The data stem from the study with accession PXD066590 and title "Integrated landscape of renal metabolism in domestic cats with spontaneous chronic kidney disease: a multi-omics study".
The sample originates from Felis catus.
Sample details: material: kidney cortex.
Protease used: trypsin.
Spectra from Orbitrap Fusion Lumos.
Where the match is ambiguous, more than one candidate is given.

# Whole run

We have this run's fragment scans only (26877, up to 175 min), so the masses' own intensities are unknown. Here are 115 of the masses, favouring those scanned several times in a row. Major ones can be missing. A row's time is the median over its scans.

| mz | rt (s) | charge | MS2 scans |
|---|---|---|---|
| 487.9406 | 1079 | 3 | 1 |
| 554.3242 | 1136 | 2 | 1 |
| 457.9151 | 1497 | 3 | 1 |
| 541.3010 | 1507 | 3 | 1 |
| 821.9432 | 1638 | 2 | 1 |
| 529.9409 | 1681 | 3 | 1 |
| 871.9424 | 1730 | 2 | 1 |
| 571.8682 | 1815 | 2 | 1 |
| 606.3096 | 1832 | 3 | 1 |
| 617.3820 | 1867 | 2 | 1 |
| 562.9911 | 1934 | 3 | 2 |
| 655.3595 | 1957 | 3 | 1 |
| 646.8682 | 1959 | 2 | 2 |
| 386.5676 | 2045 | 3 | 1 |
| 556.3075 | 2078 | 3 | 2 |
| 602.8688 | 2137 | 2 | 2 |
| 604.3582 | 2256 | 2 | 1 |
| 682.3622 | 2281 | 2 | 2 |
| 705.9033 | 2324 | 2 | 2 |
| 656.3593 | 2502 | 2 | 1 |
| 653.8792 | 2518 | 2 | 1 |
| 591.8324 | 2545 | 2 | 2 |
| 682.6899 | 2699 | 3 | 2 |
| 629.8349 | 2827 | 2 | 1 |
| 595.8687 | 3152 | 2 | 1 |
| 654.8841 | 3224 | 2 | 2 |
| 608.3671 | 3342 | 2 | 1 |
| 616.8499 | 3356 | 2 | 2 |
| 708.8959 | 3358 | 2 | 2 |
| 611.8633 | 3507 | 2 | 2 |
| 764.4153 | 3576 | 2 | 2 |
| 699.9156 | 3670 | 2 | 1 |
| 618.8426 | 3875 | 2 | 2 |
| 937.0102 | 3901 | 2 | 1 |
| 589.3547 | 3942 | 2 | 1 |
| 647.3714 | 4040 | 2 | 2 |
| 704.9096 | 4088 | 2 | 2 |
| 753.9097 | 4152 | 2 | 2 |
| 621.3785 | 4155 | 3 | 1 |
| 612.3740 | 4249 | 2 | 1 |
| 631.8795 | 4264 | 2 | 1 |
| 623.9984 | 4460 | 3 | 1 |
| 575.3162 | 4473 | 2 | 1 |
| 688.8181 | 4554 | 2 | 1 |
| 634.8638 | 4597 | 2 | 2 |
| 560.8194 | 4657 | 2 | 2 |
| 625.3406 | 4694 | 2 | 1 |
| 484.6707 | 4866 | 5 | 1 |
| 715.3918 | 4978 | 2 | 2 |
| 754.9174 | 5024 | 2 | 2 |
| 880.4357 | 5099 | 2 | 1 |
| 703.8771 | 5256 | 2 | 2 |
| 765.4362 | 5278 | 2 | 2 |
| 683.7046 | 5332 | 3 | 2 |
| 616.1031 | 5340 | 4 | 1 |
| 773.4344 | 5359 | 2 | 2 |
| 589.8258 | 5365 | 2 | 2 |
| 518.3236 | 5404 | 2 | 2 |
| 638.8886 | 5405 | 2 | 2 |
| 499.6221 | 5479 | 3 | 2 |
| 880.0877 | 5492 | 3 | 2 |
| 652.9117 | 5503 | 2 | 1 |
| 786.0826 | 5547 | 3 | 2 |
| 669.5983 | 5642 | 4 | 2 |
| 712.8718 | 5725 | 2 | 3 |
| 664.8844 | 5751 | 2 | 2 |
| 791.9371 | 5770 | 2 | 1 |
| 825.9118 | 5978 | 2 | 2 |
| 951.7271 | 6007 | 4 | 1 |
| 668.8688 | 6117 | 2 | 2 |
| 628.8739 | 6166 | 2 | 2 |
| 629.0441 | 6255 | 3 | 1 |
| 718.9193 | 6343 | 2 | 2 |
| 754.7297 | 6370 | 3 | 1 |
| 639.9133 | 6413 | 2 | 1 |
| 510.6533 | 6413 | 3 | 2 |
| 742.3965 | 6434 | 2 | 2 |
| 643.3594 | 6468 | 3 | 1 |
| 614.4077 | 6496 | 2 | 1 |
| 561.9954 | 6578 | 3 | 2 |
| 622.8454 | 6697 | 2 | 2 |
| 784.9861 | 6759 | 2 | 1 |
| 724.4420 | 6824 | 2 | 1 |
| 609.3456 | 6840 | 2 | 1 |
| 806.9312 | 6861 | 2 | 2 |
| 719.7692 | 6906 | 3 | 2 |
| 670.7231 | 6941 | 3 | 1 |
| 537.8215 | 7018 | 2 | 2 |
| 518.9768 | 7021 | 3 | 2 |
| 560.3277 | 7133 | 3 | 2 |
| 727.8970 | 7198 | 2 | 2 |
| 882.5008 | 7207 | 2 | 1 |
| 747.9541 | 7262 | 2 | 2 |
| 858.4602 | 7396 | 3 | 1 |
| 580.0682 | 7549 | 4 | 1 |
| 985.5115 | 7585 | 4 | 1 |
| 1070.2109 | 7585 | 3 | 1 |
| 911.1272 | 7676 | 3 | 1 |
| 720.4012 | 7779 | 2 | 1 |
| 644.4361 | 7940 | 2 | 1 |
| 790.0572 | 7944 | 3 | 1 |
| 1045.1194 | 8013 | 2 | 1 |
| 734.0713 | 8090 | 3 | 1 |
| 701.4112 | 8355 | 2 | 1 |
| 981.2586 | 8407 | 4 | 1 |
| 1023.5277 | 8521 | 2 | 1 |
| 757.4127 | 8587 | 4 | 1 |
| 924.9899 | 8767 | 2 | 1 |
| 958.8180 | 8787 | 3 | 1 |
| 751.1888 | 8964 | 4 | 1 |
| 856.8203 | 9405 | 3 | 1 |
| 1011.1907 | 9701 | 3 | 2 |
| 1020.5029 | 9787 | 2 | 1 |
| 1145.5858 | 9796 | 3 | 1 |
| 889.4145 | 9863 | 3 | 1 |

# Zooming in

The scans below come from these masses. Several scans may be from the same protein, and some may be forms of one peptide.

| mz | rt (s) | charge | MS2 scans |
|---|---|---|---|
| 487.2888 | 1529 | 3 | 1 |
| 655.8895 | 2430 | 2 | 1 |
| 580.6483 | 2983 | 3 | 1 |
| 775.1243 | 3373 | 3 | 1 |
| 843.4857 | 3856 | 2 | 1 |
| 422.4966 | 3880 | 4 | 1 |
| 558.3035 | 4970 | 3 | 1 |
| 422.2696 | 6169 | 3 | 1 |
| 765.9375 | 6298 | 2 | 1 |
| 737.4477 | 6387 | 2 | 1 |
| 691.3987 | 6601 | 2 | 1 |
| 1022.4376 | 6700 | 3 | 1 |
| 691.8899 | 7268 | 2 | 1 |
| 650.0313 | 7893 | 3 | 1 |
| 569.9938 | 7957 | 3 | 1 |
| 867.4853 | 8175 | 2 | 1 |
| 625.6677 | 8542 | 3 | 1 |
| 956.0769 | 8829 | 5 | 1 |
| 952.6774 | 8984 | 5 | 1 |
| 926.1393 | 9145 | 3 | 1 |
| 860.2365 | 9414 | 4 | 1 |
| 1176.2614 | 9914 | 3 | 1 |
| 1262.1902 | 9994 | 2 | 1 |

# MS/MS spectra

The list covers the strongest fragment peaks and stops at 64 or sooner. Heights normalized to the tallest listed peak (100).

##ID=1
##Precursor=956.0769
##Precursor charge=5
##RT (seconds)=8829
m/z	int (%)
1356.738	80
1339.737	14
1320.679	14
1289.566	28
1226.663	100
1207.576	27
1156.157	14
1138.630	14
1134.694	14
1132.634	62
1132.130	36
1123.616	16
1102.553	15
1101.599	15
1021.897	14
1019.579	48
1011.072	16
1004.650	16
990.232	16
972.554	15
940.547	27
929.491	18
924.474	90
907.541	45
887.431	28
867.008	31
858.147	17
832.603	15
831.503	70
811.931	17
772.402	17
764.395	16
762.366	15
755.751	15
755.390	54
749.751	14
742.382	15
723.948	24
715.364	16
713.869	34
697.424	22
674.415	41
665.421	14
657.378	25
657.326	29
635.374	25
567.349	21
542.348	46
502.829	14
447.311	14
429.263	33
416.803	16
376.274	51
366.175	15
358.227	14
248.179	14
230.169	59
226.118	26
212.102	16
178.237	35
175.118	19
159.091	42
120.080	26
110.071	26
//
Top candidate: (+229.16)-QAIDDDC(+57.02)NQTGQM(+15.99)TAGFLDWPQGTFASQVTLEGDK(+229.16)VK(+229.16) with an M+1 precursor 95%
From: Electron transfer flavoprotein subunit beta (Etfb, M3VZA6)
Peak identities:
376.274 y1
832.603 y3
416.803 y3++
1004.650 y5
502.829 y5++
567.349 y6++
674.415 y8++
723.948 y9++
831.503 y11++
867.008 y12++
940.547 y13++
1019.579 y15++
1132.130 y17++
358.227 b1
429.263 b2
542.348 b3
657.378 b4
772.402 b5
887.431 b6
1289.566 b9
1011.072 y15-NH3++
1123.616 y17-NH3++
226.118 int(PQ)
120.080 Imm-F
159.091 Imm-W
230.169 cleaved tag
1132.634 y17++ isotope

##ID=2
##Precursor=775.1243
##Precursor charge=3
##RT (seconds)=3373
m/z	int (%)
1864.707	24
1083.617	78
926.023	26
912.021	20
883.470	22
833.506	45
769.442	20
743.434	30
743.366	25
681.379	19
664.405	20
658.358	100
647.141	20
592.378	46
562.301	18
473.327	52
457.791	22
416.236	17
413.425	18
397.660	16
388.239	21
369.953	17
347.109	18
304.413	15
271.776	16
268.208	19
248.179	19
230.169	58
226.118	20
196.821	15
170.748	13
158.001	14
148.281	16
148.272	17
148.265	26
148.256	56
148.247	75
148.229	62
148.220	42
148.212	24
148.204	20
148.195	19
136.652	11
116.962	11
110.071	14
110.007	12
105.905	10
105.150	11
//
Top candidate: (+229.16)-GELEPQLGSPQQK(+229.16)PK(+229.16) 90%
From: VWFA domain-containing protein (VWA8, A0ABI7Y807)
Peak identities:
473.327 y2
592.378 y6++
664.405 y8++
833.506 y11++
416.236 b2
658.358 b4
883.470 b6
926.023 b13++
388.239 a2
769.442 prec-NH3+++
230.169 cleaved tag

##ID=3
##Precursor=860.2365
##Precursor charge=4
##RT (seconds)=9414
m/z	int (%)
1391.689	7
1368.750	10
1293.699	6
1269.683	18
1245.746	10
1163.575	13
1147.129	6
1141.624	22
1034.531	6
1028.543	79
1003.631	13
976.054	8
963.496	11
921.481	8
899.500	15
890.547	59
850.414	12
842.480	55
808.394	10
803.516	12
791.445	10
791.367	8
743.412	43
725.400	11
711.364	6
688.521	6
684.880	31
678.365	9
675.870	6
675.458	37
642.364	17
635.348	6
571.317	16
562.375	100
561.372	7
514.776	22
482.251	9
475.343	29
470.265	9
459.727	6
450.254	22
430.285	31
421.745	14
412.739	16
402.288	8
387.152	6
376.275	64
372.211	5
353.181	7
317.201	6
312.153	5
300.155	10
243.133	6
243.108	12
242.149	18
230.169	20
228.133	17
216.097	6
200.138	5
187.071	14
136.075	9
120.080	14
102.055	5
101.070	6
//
Top candidate: (+229.16)-SIPDTVGELQVIELNLNQNQISQISVK(+229.16) 99%
From: Leucine rich repeat containing 57 (LRRC57, A0ABI7XS16)
Peak identities:
376.275 y1
475.343 y2
562.375 y3
675.458 y4
803.516 y5
890.547 y6
1003.631 y7
317.201 b1
430.285 b2
642.364 b4
743.412 b5
842.480 b6
899.500 b7
1028.543 b8
1141.624 b9
1269.683 b10
1368.750 b11
725.400 b5-H2O
402.288 a2
187.071 int(GE)
200.138 int(QV-CO)
216.097 int(SQ)
228.133 int(QV)
242.149 int(LQ)
243.108 int(NQ)
243.133 int(EL)
300.155 int(GEL)
470.265 int(ELQV)
101.070 Imm-Q
102.055 Imm-E
230.169 cleaved tag

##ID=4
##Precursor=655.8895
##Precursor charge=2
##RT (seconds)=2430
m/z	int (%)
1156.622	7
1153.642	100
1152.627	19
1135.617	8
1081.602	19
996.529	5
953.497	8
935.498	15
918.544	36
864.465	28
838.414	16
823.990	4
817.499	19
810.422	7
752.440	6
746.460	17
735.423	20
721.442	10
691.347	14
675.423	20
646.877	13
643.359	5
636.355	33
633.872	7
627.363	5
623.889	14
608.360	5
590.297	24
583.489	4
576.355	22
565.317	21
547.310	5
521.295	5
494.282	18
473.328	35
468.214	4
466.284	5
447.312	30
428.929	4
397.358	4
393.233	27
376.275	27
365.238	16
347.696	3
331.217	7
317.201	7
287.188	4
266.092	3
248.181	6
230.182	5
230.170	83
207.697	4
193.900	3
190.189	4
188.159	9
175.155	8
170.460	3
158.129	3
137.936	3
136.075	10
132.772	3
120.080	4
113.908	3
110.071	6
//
Top candidate: (+229.16)-YTAAVEAK(+229.16) 99%
From: Prohibitin (PHB2, A0ABI7YQ03)
Peak identities:
376.275 y1
447.312 y2
576.355 y3
675.423 y4
746.460 y5
817.499 y6
918.544 y7
393.233 b1
494.282 b2
565.317 b3
636.355 b4
735.423 b5
864.465 b6
935.498 b7
547.310 b3-H2O
365.238 a1
466.284 a2
608.360 a4
646.877 prec-H2O++
136.075 Imm-Y
230.170 cleaved tag

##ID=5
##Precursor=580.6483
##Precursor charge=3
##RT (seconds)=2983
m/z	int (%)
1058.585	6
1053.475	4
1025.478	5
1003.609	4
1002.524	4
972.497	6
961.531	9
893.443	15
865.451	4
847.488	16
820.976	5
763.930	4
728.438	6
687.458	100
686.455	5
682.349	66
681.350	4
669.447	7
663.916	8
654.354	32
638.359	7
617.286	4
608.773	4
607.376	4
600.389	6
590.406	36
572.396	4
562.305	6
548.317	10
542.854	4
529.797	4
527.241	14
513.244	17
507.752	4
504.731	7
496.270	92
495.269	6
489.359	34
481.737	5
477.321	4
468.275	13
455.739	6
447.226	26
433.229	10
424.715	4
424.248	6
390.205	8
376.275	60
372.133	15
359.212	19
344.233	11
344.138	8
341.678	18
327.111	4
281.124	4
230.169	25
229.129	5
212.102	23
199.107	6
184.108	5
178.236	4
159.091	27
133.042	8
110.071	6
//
Top candidate: (+229.16)-EHWPNC(+57.02)PTIK(+229.16) 99%
From: Cathepsin B (CTSB, A0ABI7WT34)
Peak identities:
376.275 y1
489.359 y2
590.406 y3
687.458 y4
344.233 y4++
847.488 y5
424.248 y5++
961.531 y6
1058.585 y7
529.797 y7++
359.212 b1
496.270 b2
682.349 b3
341.678 b3++
390.205 b4++
893.443 b5
447.226 b5++
1053.475 b6
527.241 b6++
572.396 y3-H2O
669.447 y4-H2O
617.286 b8-H2O++
468.275 a2
654.354 a3
865.451 a5
1025.478 a6
184.108 int(PN-CO)
199.107 int(PT)
212.102 int(PN)
372.133 int(PNC(+57.02))
110.071 Imm-H
133.042 Imm-C(cam)
159.091 Imm-W
230.169 cleaved tag

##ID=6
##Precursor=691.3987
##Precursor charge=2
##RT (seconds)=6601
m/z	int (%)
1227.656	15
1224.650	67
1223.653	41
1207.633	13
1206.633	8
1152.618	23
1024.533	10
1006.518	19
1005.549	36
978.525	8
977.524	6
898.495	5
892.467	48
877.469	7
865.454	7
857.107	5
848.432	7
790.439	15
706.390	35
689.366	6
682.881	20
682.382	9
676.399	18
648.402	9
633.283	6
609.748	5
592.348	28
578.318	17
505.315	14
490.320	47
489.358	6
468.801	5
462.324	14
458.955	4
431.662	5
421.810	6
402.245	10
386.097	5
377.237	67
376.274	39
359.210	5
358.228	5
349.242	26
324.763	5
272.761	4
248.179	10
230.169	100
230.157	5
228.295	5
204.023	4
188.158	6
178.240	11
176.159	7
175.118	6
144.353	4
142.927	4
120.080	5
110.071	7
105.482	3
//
Top candidate: (+229.16)-FIWNSEK(+229.16) 99%
From: Sodium/potassium-transporting ATPase subunit beta (ATP1B1, A0ABI7W9M3)
Peak identities:
376.274 y1
505.315 y2
592.348 y3
706.390 y4
892.467 y5
1005.549 y6
377.237 b1
490.320 b2
676.399 b3
790.439 b4
877.469 b5
1006.518 b6
689.366 y4-NH3
349.242 a1
462.324 a2
648.402 a3
978.525 a6
682.382 prec-H2O++
682.881 prec-NH3++
120.080 Imm-F
230.169 cleaved tag

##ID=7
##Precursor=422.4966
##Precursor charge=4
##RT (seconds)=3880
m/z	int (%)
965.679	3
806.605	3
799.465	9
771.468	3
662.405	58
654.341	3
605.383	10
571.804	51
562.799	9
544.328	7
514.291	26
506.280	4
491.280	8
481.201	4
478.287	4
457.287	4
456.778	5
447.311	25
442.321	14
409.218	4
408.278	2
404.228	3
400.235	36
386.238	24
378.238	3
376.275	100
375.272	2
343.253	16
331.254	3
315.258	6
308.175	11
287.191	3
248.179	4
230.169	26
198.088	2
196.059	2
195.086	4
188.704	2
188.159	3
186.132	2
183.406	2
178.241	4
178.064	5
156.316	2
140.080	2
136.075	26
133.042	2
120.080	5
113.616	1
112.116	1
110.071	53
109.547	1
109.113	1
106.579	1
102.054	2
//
Top candidate: (+229.16)-IVYGHLDDPAK(+229.16) with an M+1 precursor 99%
From: Aconitate hydratase, mitochondrial (ACO2, A0ABI8ADN6)
Peak identities:
376.275 y1
447.311 y2
343.253 b1
442.321 b2
605.383 b3
662.405 b4
799.465 b5
400.235 b5++
456.778 b6++
514.291 b7++
571.804 b8++
562.799 b8-H2O++
315.258 a1
771.468 a5
195.086 int(GH)
308.175 int(GHL)
481.201 int(HLDD)
110.071 Imm-H
136.075 Imm-Y
230.169 cleaved tag
457.287 b6++ isotope

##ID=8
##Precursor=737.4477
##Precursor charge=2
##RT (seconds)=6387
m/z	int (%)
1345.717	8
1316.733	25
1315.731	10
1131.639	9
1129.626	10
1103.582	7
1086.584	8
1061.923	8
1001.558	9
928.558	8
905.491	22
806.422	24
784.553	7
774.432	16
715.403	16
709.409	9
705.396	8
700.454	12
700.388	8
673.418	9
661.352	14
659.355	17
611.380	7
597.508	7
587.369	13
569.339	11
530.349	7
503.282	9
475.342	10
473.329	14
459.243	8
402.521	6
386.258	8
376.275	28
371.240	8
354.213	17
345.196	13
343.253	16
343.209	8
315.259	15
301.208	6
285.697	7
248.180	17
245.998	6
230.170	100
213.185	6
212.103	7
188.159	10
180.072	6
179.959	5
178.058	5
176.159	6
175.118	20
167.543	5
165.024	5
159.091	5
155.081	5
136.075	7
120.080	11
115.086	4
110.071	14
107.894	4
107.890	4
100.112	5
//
Top candidate: (+229.16)-LC(+57.02)GTILGGPK(+229.16) 99%
From: Cathepsin B (CTSB, A0ABI7WT34)
Peak identities:
376.275 y1
473.329 y2
530.349 y3
587.369 y4
700.454 y5
1131.639 y9
343.253 b1
503.282 b2
661.352 b4
774.432 b5
1001.558 b8
315.259 a1
212.103 int(GGP)
230.170 cleaved tag
Another precursor seems to contribute: (+229.16)-DNSLFVPTPVR, 2+, precursor 737.42. Ions: y1 175.118, y3 371.240, b2 459.243, y5 569.339, b4 659.355, b5 806.422, b6 905.491, y8 928.558, b8 1103.582, y10 1129.626

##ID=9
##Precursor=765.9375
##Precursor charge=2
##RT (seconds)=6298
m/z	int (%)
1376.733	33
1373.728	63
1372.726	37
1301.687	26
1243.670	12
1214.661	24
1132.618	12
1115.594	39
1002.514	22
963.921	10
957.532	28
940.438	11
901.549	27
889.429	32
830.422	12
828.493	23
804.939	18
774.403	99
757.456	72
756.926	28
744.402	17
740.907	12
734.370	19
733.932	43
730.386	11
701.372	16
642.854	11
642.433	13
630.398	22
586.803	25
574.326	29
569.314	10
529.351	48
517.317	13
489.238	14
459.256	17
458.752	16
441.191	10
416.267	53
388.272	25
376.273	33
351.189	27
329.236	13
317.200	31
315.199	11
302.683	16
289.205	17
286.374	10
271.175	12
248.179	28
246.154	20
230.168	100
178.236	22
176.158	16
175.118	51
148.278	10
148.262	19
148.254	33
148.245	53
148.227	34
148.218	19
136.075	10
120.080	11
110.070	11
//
Top candidate: (+229.16)-SVLLDAETGQLR 99%
From: Phospholipase B-like (PLBD2, A0ABI7XS14)
Peak identities:
175.118 y1
574.326 y5
774.403 y7
889.429 y8
1002.514 y9
1214.661 y11
317.200 b1
416.267 b2
529.351 b3
642.433 b4
757.456 b5
828.493 b6
957.532 b7
1115.594 b9
1243.670 b10
271.175 y2-NH3
289.205 a1
388.272 a2
756.926 prec-H2O++
230.168 cleaved tag

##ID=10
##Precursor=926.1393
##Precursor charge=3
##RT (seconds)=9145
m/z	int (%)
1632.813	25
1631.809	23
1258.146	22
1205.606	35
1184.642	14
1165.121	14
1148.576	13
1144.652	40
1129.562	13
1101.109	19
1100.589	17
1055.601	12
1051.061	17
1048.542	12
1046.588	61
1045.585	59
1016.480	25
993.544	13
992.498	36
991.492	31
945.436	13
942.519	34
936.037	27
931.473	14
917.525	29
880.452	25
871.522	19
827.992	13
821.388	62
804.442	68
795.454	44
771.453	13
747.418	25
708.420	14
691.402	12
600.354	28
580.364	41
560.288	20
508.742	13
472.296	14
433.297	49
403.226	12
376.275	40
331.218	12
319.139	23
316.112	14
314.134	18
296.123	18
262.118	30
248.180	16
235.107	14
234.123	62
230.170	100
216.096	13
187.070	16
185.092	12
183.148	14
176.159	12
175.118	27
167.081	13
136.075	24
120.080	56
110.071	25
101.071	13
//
Top candidate: NFGEEVDDESLK(+229.16)ELFSQFGK(+229.16) 99%
From: a variant or close relative of Polyadenylate-binding protein (PABPC1, A0ABI7ZEA1)
Peak identities:
376.275 y1
433.297 y2
580.364 y3
708.420 y4
795.454 y5
942.519 y6
1055.601 y7
1184.642 y8
771.453 y9++
827.992 y10++
871.522 y11++
936.037 y12++
993.544 y13++
1051.061 y14++
1100.589 y15++
1165.121 y16++
1258.146 y18++
262.118 b2
319.139 b3
991.492 b15++
691.402 y4-NH3
234.123 a2
316.112 int(GEE)
101.071 Imm-Q
120.080 Imm-F
230.170 cleaved tag
1101.109 y15++ isotope

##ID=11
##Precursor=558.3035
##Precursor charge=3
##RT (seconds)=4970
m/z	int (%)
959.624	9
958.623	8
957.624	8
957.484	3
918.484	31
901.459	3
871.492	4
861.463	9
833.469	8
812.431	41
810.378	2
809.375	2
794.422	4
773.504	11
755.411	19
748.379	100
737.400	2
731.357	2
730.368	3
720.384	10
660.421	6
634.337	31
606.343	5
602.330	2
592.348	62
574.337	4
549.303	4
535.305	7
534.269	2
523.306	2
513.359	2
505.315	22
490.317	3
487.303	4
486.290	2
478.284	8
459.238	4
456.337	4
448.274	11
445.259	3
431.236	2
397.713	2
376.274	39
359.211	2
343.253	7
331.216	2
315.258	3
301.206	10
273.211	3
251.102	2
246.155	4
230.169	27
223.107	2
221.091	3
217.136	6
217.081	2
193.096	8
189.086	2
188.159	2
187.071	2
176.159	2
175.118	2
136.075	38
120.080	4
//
Top candidate: (+229.16)-AFGENIGYSEK(+229.16) 99%
From: Sodium/potassium-transporting ATPase subunit beta (ATP1B1, A0ABI7W9M3)
Peak identities:
376.274 y1
592.348 y3
755.411 y4
812.431 y5
301.206 b1
448.274 b2
634.337 b4
748.379 b5
861.463 b6
918.484 b7
487.303 y2-H2O
574.337 y3-H2O
737.400 y4-H2O
794.422 y5-H2O
397.713 y5-H2O++
730.368 b5-H2O
731.357 b5-NH3
901.459 b7-NH3
273.211 a1
606.343 a4
720.384 a5
833.469 a6
187.071 int(GE)
189.086 int(SE-CO)
193.096 int(GY-CO)
217.081 int(SE)
221.091 int(GY)
223.107 int(YS-CO)
251.102 int(YS)
120.080 Imm-F
136.075 Imm-Y
230.169 cleaved tag

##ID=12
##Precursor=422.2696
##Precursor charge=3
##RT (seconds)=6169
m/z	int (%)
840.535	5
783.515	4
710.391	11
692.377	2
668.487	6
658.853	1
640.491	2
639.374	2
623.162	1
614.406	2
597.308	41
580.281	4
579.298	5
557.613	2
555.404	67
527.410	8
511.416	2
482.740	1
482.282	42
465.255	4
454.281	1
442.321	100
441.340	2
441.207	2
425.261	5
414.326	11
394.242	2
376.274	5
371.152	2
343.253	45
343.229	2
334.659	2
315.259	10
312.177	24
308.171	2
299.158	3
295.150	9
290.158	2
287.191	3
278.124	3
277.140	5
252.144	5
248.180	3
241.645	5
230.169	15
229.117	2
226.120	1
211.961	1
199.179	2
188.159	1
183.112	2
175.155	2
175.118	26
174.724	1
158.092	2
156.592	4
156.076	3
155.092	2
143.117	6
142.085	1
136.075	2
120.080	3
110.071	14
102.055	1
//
Top candidate: (+229.16)-LVLLDGIHR 99%
From: VWFA domain-containing protein (VWA8, A0ABI7Y807)
Peak identities:
175.118 y1
312.177 y2
156.592 y2++
425.261 y3
482.282 y4
241.645 y4++
597.308 y5
299.158 y5++
710.391 y6
343.253 b1
442.321 b2
555.404 b3
668.487 b4
783.515 b5
840.535 b6
158.092 y1-NH3
295.150 y2-NH3
465.255 y4-NH3
579.298 y5-H2O
580.281 y5-NH3
692.377 y6-H2O
315.259 a1
414.326 a2
527.410 a3
640.491 a4
229.117 int(LD)
308.171 int(GIH)
110.071 Imm-H
230.169 cleaved tag

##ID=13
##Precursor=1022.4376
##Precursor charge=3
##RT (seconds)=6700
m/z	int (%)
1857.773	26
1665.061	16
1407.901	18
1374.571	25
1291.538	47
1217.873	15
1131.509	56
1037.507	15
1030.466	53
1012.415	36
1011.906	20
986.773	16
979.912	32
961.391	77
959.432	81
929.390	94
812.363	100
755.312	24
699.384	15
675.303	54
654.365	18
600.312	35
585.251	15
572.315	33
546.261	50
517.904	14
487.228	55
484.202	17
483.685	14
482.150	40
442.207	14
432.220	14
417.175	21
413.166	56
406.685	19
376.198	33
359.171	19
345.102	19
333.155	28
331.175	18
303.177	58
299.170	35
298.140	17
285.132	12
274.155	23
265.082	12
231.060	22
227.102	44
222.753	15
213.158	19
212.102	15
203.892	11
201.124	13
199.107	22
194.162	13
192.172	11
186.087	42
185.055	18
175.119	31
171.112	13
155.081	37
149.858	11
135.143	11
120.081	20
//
Top candidate: (+229.16)-DINEC(+57.02)ETPGIC(+57.02)M(+15.99)N(+0.98)GRC(+57.02)VNTDGSYR with an M+1 precursor 40%
From: Fibrillin 1 (FBN1, A0ABI7XLN5), if the peptide is right
Peak identities:
175.119 y1
812.363 y7
406.685 y7++
572.315 b3

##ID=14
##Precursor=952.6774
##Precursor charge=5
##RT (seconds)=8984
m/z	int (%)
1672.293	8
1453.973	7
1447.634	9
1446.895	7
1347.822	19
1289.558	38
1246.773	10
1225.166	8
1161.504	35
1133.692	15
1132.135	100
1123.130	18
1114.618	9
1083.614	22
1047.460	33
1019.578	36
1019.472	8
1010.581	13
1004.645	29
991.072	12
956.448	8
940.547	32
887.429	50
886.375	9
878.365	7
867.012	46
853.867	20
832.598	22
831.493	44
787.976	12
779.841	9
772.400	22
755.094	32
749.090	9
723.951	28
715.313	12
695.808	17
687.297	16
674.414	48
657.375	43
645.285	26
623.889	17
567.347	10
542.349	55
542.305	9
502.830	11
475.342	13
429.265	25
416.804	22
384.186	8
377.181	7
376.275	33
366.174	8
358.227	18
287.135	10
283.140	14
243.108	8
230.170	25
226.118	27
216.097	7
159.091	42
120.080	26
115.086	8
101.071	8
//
Top candidate: (+229.16)-QAIDDDC(+57.02)NQTGQMTAGFLDWPQGTFASQVTLEGDK(+229.16)VK(+229.16) 99%
From: Electron transfer flavoprotein subunit beta (Etfb, M3VZA6)
Peak identities:
376.275 y1
475.342 y2
832.598 y3
416.804 y3++
1004.645 y5
502.830 y5++
1133.692 y6
567.347 y6++
1246.773 y7
623.889 y7++
1347.822 y8
674.414 y8++
1446.895 y9
723.951 y9++
787.976 y10++
831.493 y11++
867.012 y12++
940.547 y13++
991.072 y14++
1019.578 y15++
1083.614 y16++
1132.135 y17++
755.094 y17+++
1225.166 y18++
358.227 b1
429.265 b2
542.349 b3
657.375 b4
772.400 b5
887.429 b6
1047.460 b7
1161.504 b8
1289.558 b9
1447.634 b11
1010.581 y15-H2O++
1123.130 y17-H2O++
1019.472 a7
216.097 int(SQ)
226.118 int(PQ)
243.108 int(NQ)
283.140 int(PQG)
287.135 int(QTG)
377.181 int(TAGF)
384.186 int(PQGT)
101.071 Imm-Q
120.080 Imm-F
159.091 Imm-W
230.170 cleaved tag

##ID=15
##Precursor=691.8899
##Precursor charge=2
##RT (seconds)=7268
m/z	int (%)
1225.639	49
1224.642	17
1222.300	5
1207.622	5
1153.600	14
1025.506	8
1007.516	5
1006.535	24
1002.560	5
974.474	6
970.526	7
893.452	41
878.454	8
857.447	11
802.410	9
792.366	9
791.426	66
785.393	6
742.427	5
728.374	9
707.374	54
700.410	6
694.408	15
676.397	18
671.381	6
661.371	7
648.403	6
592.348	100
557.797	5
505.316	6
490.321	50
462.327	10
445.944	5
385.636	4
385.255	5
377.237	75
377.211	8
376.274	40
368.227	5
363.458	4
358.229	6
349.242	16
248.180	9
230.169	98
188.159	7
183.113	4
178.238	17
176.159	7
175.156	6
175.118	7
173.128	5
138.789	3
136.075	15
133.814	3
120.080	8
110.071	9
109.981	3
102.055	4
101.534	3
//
Compared with scan 6, this peptide measures about 0.98 Da heavier. Recurring here: that scan's b1, b2, b3, y1, y2 and y3. Shifted by that mass: scan 6's b4 to 791.426, b5 to 878.454, y4 to 707.374, y5 to 893.452, y6 to 1006.535.
Top candidate: (+229.16)-FIWN(+0.98)SEK(+229.16) 99%
From: Sodium/potassium-transporting ATPase subunit beta (ATP1B1, A0ABI7W9M3)
Peak identities:
376.274 y1
505.316 y2
592.348 y3
707.374 y4
893.452 y5
1006.535 y6
377.237 b1
490.321 b2
676.397 b3
791.426 b4
878.454 b5
349.242 a1
462.327 a2
648.403 a3
102.055 Imm-E
120.080 Imm-F
230.169 cleaved tag

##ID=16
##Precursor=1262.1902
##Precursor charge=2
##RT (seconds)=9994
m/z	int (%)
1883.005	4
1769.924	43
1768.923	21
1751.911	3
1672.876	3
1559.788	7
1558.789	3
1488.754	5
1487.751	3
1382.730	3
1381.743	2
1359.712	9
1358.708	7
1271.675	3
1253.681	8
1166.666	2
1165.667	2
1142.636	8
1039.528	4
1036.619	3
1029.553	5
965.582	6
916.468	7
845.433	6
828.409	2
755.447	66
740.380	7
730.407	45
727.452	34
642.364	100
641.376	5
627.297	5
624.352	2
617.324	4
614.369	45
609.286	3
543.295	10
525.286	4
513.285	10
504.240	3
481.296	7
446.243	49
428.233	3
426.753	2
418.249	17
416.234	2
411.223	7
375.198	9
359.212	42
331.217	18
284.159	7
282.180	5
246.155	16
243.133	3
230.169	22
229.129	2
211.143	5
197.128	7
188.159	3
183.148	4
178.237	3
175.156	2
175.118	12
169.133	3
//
Top candidate: (+229.16)-ESPVIPLAESELLADILEEAR 99%
From: Trans-1,2-dihydrobenzene-1,2-diol dehydrogenase (BAX, A0ABI7Y8B6)
Peak identities:
175.118 y1
246.155 y2
375.198 y3
504.240 y4
617.324 y5
730.407 y6
845.433 y7
916.468 y8
1029.553 y9
1142.636 y10
1271.675 y11
1358.708 y12
1487.751 y13
1558.789 y14
1768.923 y16
359.212 b1
446.243 b2
543.295 b3
642.364 b4
755.447 b5
965.582 b7
1036.619 b8
1165.667 b9
1381.743 b11
229.129 y2-NH3
828.409 y7-NH3
1751.911 y16-NH3
428.233 b2-H2O
525.286 b3-H2O
624.352 b4-H2O
331.217 a1
418.249 a2
614.369 a4
727.452 a5
1253.681 prec-NH3++
169.133 int(PV-CO)
183.148 int(IP-CO)
197.128 int(PV)
211.143 int(IP)
243.133 int(EL)
282.180 int(PLA)
284.159 int(SPV)
411.223 int(PLAE)
627.297 int(PLAESE)
230.169 cleaved tag
1166.666 b9 isotope
1359.712 y12 isotope
1382.730 b11 isotope
1488.754 y13 isotope
1769.924 y16 isotope

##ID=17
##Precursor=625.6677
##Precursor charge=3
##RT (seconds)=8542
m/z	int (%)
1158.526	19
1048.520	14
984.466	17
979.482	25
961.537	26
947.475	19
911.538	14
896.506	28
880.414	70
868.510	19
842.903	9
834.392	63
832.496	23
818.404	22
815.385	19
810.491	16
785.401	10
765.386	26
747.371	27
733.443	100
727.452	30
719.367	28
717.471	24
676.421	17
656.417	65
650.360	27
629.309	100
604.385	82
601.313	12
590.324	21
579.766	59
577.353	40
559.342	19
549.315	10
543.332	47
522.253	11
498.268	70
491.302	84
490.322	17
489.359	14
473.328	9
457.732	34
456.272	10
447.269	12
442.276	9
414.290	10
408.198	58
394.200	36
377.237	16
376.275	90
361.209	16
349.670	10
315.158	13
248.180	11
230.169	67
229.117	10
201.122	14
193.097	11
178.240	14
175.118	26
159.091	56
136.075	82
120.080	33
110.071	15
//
Top candidate: (+229.16)-FISVGYVDDTQFVR 85%
From: a variant or close relative of Ig-like domain-containing protein (A0ABI7Z5P2)
Peak identities:
175.118 y1
549.315 y4
650.360 y5
765.386 y6
880.414 y7
979.482 y8
377.237 b1
490.322 b2
577.353 b3
676.421 b4
733.443 b5
896.506 b6
747.371 y6-H2O
559.342 b3-H2O
868.510 a6
120.080 Imm-F
136.075 Imm-Y
230.169 cleaved tag
Another precursor seems to contribute: (+229.16)-MHMWVEDILDK(+229.16), 3+, precursor 625.67. Ions: y1 376.275, y2 491.302, b2 498.268, y3 604.385, b3 629.309, y4 717.471, b4 815.385, y5 832.496, y6 961.537, b7 1158.526

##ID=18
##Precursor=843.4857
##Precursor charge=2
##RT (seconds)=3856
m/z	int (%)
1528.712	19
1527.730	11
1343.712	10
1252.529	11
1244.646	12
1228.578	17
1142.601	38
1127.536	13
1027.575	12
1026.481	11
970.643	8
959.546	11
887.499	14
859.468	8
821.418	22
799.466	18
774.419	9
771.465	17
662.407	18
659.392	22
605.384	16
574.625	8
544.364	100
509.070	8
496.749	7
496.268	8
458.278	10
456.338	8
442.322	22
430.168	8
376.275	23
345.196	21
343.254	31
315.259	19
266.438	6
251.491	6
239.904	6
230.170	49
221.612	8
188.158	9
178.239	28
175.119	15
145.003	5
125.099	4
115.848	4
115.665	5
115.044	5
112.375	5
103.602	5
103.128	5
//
Top candidate: (+229.16)-IVYGHLDDPAK(+229.16) 99%
From: Aconitate hydratase, mitochondrial (ACO2, A0ABI8ADN6)
Peak identities:
376.275 y1
544.364 y3
659.392 y4
774.419 y5
887.499 y6
1244.646 y9
1343.712 y10
343.254 b1
442.322 b2
605.384 b3
662.407 b4
799.466 b5
1027.575 b7
1142.601 b8
315.259 a1
771.465 a5
230.170 cleaved tag

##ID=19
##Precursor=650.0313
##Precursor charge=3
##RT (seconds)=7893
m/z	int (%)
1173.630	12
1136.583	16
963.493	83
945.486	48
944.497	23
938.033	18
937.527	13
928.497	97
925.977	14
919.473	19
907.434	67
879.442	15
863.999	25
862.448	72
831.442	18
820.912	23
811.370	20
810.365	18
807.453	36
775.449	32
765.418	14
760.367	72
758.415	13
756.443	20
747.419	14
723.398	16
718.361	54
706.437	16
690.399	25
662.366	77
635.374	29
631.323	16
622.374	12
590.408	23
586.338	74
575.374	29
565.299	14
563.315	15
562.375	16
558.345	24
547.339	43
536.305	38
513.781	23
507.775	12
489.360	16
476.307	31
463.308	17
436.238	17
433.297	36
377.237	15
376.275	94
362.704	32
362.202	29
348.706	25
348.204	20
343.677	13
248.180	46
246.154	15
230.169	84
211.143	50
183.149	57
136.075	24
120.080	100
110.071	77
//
Top candidate: (+229.16)-FVVDGDTPLIDNGK(+229.16) 99%
From: Unconventional myosin-Id (MYO1E, A0ABI7Y7B4)
Peak identities:
376.275 y1
433.297 y2
547.339 y3
662.366 y4
775.449 y5
377.237 b1
476.307 b2
575.374 b3
690.399 b4
747.419 b5
862.448 b6
963.493 b7
1173.630 b9
945.486 b7-H2O
120.080 Imm-F
230.169 cleaved tag

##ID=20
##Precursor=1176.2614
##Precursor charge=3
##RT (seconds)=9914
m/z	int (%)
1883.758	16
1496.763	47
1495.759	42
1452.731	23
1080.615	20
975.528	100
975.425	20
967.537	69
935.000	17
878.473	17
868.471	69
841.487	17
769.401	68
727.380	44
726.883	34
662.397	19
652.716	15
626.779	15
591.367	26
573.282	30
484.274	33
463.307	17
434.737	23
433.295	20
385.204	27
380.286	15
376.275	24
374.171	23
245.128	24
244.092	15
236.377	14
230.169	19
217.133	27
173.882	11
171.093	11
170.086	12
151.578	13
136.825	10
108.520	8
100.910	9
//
Top candidate: (+229.16)-DNNPVVVLENELM(+15.99)YGVPFEFPSEAQSK(+229.16) 99%
From: Pyruvate dehydrogenase E1 component subunit beta (PDHB, A0ABI7YSZ8)
Peak identities:
376.275 y1
463.307 y2
591.367 y3
662.397 y4
878.473 y6
975.528 y7
1495.759 y11
573.282 b3
769.401 b5
868.471 b6
967.537 b7
1080.615 b8
217.133 int(PF-CO)
244.092 int(EN)
245.128 int(PF)
374.171 int(PFE)
230.169 cleaved tag
1496.763 y11 isotope

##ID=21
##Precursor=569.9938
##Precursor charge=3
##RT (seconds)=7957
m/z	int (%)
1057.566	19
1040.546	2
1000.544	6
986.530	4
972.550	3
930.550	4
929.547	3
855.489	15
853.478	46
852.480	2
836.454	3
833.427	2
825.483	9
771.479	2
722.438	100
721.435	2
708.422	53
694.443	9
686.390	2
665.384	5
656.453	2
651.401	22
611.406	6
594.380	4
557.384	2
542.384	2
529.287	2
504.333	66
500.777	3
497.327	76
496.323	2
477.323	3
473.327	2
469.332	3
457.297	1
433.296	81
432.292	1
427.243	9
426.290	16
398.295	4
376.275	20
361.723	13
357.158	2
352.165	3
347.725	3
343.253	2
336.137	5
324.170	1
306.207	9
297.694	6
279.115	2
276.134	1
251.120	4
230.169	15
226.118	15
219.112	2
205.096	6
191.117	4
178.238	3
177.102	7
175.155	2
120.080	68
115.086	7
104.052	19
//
Top candidate: (+229.16)-PVAPQMFGFAGK(+229.16) 99%
From: Sterol carrier protein 2 (SCP2, A0ABI7ZBT2)
Peak identities:
376.275 y1
433.296 y2
504.333 y3
651.401 y4
708.422 y5
855.489 y6
986.530 y7
426.290 b2
497.327 b3
594.380 b4
722.438 b5
853.478 b6
1000.544 b7
1057.566 b8
836.454 b6-NH3
1040.546 b8-NH3
398.295 a2
469.332 a3
694.443 a5
825.483 a6
972.550 a7
177.102 int(FG-CO)
191.117 int(FA-CO)
205.096 int(FG)
219.112 int(FA)
226.118 int(PQ)
251.120 int(MF-CO)
276.134 int(GFA)
279.115 int(MF)
336.137 int(MFG)
352.165 int(FGF)
357.158 int(PQM)
104.052 Imm-M
120.080 Imm-F
230.169 cleaved tag

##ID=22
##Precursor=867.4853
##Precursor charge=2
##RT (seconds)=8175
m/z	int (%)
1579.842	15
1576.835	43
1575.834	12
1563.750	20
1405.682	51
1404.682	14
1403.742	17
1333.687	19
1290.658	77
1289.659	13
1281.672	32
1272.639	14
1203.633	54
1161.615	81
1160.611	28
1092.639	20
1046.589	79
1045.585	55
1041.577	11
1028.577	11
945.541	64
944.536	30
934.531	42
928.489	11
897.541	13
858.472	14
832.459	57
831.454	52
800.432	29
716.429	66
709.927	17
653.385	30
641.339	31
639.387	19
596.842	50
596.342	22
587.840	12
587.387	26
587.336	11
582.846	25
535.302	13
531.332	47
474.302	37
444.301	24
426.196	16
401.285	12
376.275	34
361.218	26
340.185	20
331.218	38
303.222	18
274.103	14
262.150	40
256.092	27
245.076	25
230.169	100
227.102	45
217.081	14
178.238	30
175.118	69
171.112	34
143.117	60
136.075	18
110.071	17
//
Top candidate: (+229.16)-TLSPGDQLYEIIR 99%
From: Peptidoglycan-recognition protein (PGLYRP1, A0ABI8A6V3)
Peak identities:
175.118 y1
401.285 y3
934.531 y7
1203.633 y10
1290.658 y11
1403.742 y12
331.218 b1
444.301 b2
531.332 b3
800.432 b6
928.489 b7
1041.577 b8
1333.687 b10
303.222 a1
858.472 prec-H2O++
136.075 Imm-Y
230.169 cleaved tag

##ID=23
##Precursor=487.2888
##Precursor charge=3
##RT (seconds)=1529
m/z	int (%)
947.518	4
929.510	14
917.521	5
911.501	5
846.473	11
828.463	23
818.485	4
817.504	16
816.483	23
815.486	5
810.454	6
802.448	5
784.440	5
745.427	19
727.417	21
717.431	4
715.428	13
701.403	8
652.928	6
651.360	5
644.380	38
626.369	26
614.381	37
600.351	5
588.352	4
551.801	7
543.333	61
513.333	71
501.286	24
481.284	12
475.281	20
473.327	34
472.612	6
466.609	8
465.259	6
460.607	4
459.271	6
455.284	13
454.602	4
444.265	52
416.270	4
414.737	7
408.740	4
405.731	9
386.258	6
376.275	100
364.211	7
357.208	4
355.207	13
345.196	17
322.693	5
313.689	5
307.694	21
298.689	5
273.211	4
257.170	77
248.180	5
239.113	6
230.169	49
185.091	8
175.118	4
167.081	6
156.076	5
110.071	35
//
Top candidate: (+229.16)-DVVTTTTHK(+229.16) 99%
From: Serine hydroxymethyltransferase (SHMT2, A0ABI7YGU1)
Peak identities:
376.275 y1
513.333 y2
257.170 y2++
614.381 y3
307.694 y3++
715.428 y4
816.483 y5
408.740 y5++
917.521 y6
345.196 b1
444.265 b2
543.333 b3
644.380 b4
745.427 b5
846.473 b6
947.518 b7
298.689 y3-H2O++
626.369 b4-H2O
727.417 b5-H2O
828.463 b6-H2O
929.510 b7-H2O
416.270 a2
717.431 a5
818.485 a6
481.284 prec-H2O+++
239.113 int(TH)
110.071 Imm-H
230.169 cleaved tag

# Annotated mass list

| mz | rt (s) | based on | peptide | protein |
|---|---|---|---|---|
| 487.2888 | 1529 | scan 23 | (+229.16)-DVVTTTTHK(+229.16) | SHMT2 |
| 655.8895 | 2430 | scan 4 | (+229.16)-YTAAVEAK(+229.16) | PHB2 |
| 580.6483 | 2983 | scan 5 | (+229.16)-EHWPNC(+57.02)PTIK(+229.16) | CTSB |
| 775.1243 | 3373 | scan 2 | (+229.16)-GELEPQLGSPQQK(+229.16)PK(+229.16) | VWA8 |
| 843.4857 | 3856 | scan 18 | (+229.16)-IVYGHLDDPAK(+229.16) | ACO2 |
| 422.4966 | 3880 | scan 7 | (+229.16)-IVYGHLDDPAK(+229.16) with an M+1 precursor | ACO2 |
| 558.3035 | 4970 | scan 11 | (+229.16)-AFGENIGYSEK(+229.16) | ATP1B1 |
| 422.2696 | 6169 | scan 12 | (+229.16)-LVLLDGIHR | VWA8 |
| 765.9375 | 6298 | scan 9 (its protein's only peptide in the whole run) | (+229.16)-SVLLDAETGQLR | PLBD2 (rests on one peptide) |
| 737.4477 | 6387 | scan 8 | (+229.16)-LC(+57.02)GTILGGPK(+229.16) | CTSB |
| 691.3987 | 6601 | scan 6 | (+229.16)-FIWNSEK(+229.16) | ATP1B1 |
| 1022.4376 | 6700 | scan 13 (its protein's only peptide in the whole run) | (+229.16)-DINEC(+57.02)ETPGIC(+57.02)M(+15.99)N(+0.98)GRC(+57.02)VNTDGSYR with an M+1 precursor (only a guess) | FBN1, if the peptide is right (rests on one peptide) |
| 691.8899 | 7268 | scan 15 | (+229.16)-FIWN(+0.98)SEK(+229.16) | ATP1B1 |
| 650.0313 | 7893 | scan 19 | (+229.16)-FVVDGDTPLIDNGK(+229.16) | MYO1E |
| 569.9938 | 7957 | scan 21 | (+229.16)-PVAPQMFGFAGK(+229.16) | SCP2 |
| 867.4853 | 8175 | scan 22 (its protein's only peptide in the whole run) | (+229.16)-TLSPGDQLYEIIR | PGLYRP1 (rests on one peptide) |
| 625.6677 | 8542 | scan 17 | (+229.16)-FISVGYVDDTQFVR | a variant or close relative of Ig-like domain-containing protein (A0ABI7Z5P2) |
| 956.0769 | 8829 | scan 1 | (+229.16)-QAIDDDC(+57.02)NQTGQM(+15.99)TAGFLDWPQGTFASQVTLEGDK(+229.16)VK(+229.16) with an M+1 precursor | Etfb |
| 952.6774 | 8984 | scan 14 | (+229.16)-QAIDDDC(+57.02)NQTGQMTAGFLDWPQGTFASQVTLEGDK(+229.16)VK(+229.16) | Etfb |
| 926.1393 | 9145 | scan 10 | NFGEEVDDESLK(+229.16)ELFSQFGK(+229.16) | a variant or close relative of PABPC1 |
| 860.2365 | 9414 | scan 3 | (+229.16)-SIPDTVGELQVIELNLNQNQISQISVK(+229.16) | LRRC57 |
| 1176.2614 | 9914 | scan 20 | (+229.16)-DNNPVVVLENELM(+15.99)YGVPFEFPSEAQSK(+229.16) | PDHB |
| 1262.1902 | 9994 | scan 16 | (+229.16)-ESPVIPLAESELLADILEEAR | BAX |

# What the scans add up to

- Scans 2 and 12: 2 peptides of VWFA domain-containing protein (VWA8, A0ABI7Y807). These scans cover residues 510-518 and 1700-1714 of its 1906 residues.
- Scans 5 and 8: 2 peptides of Cathepsin B (CTSB, A0ABI7WT34). These scans cover residues 58-67 and 88-97 of its 339 residues.
- Scans 6, 11 and 15: 2 peptides of Sodium/potassium-transporting ATPase subunit beta (ATP1B1, A0ABI7W9M3). These scans cover residues 15-21 and 278-288 of its 303 residues.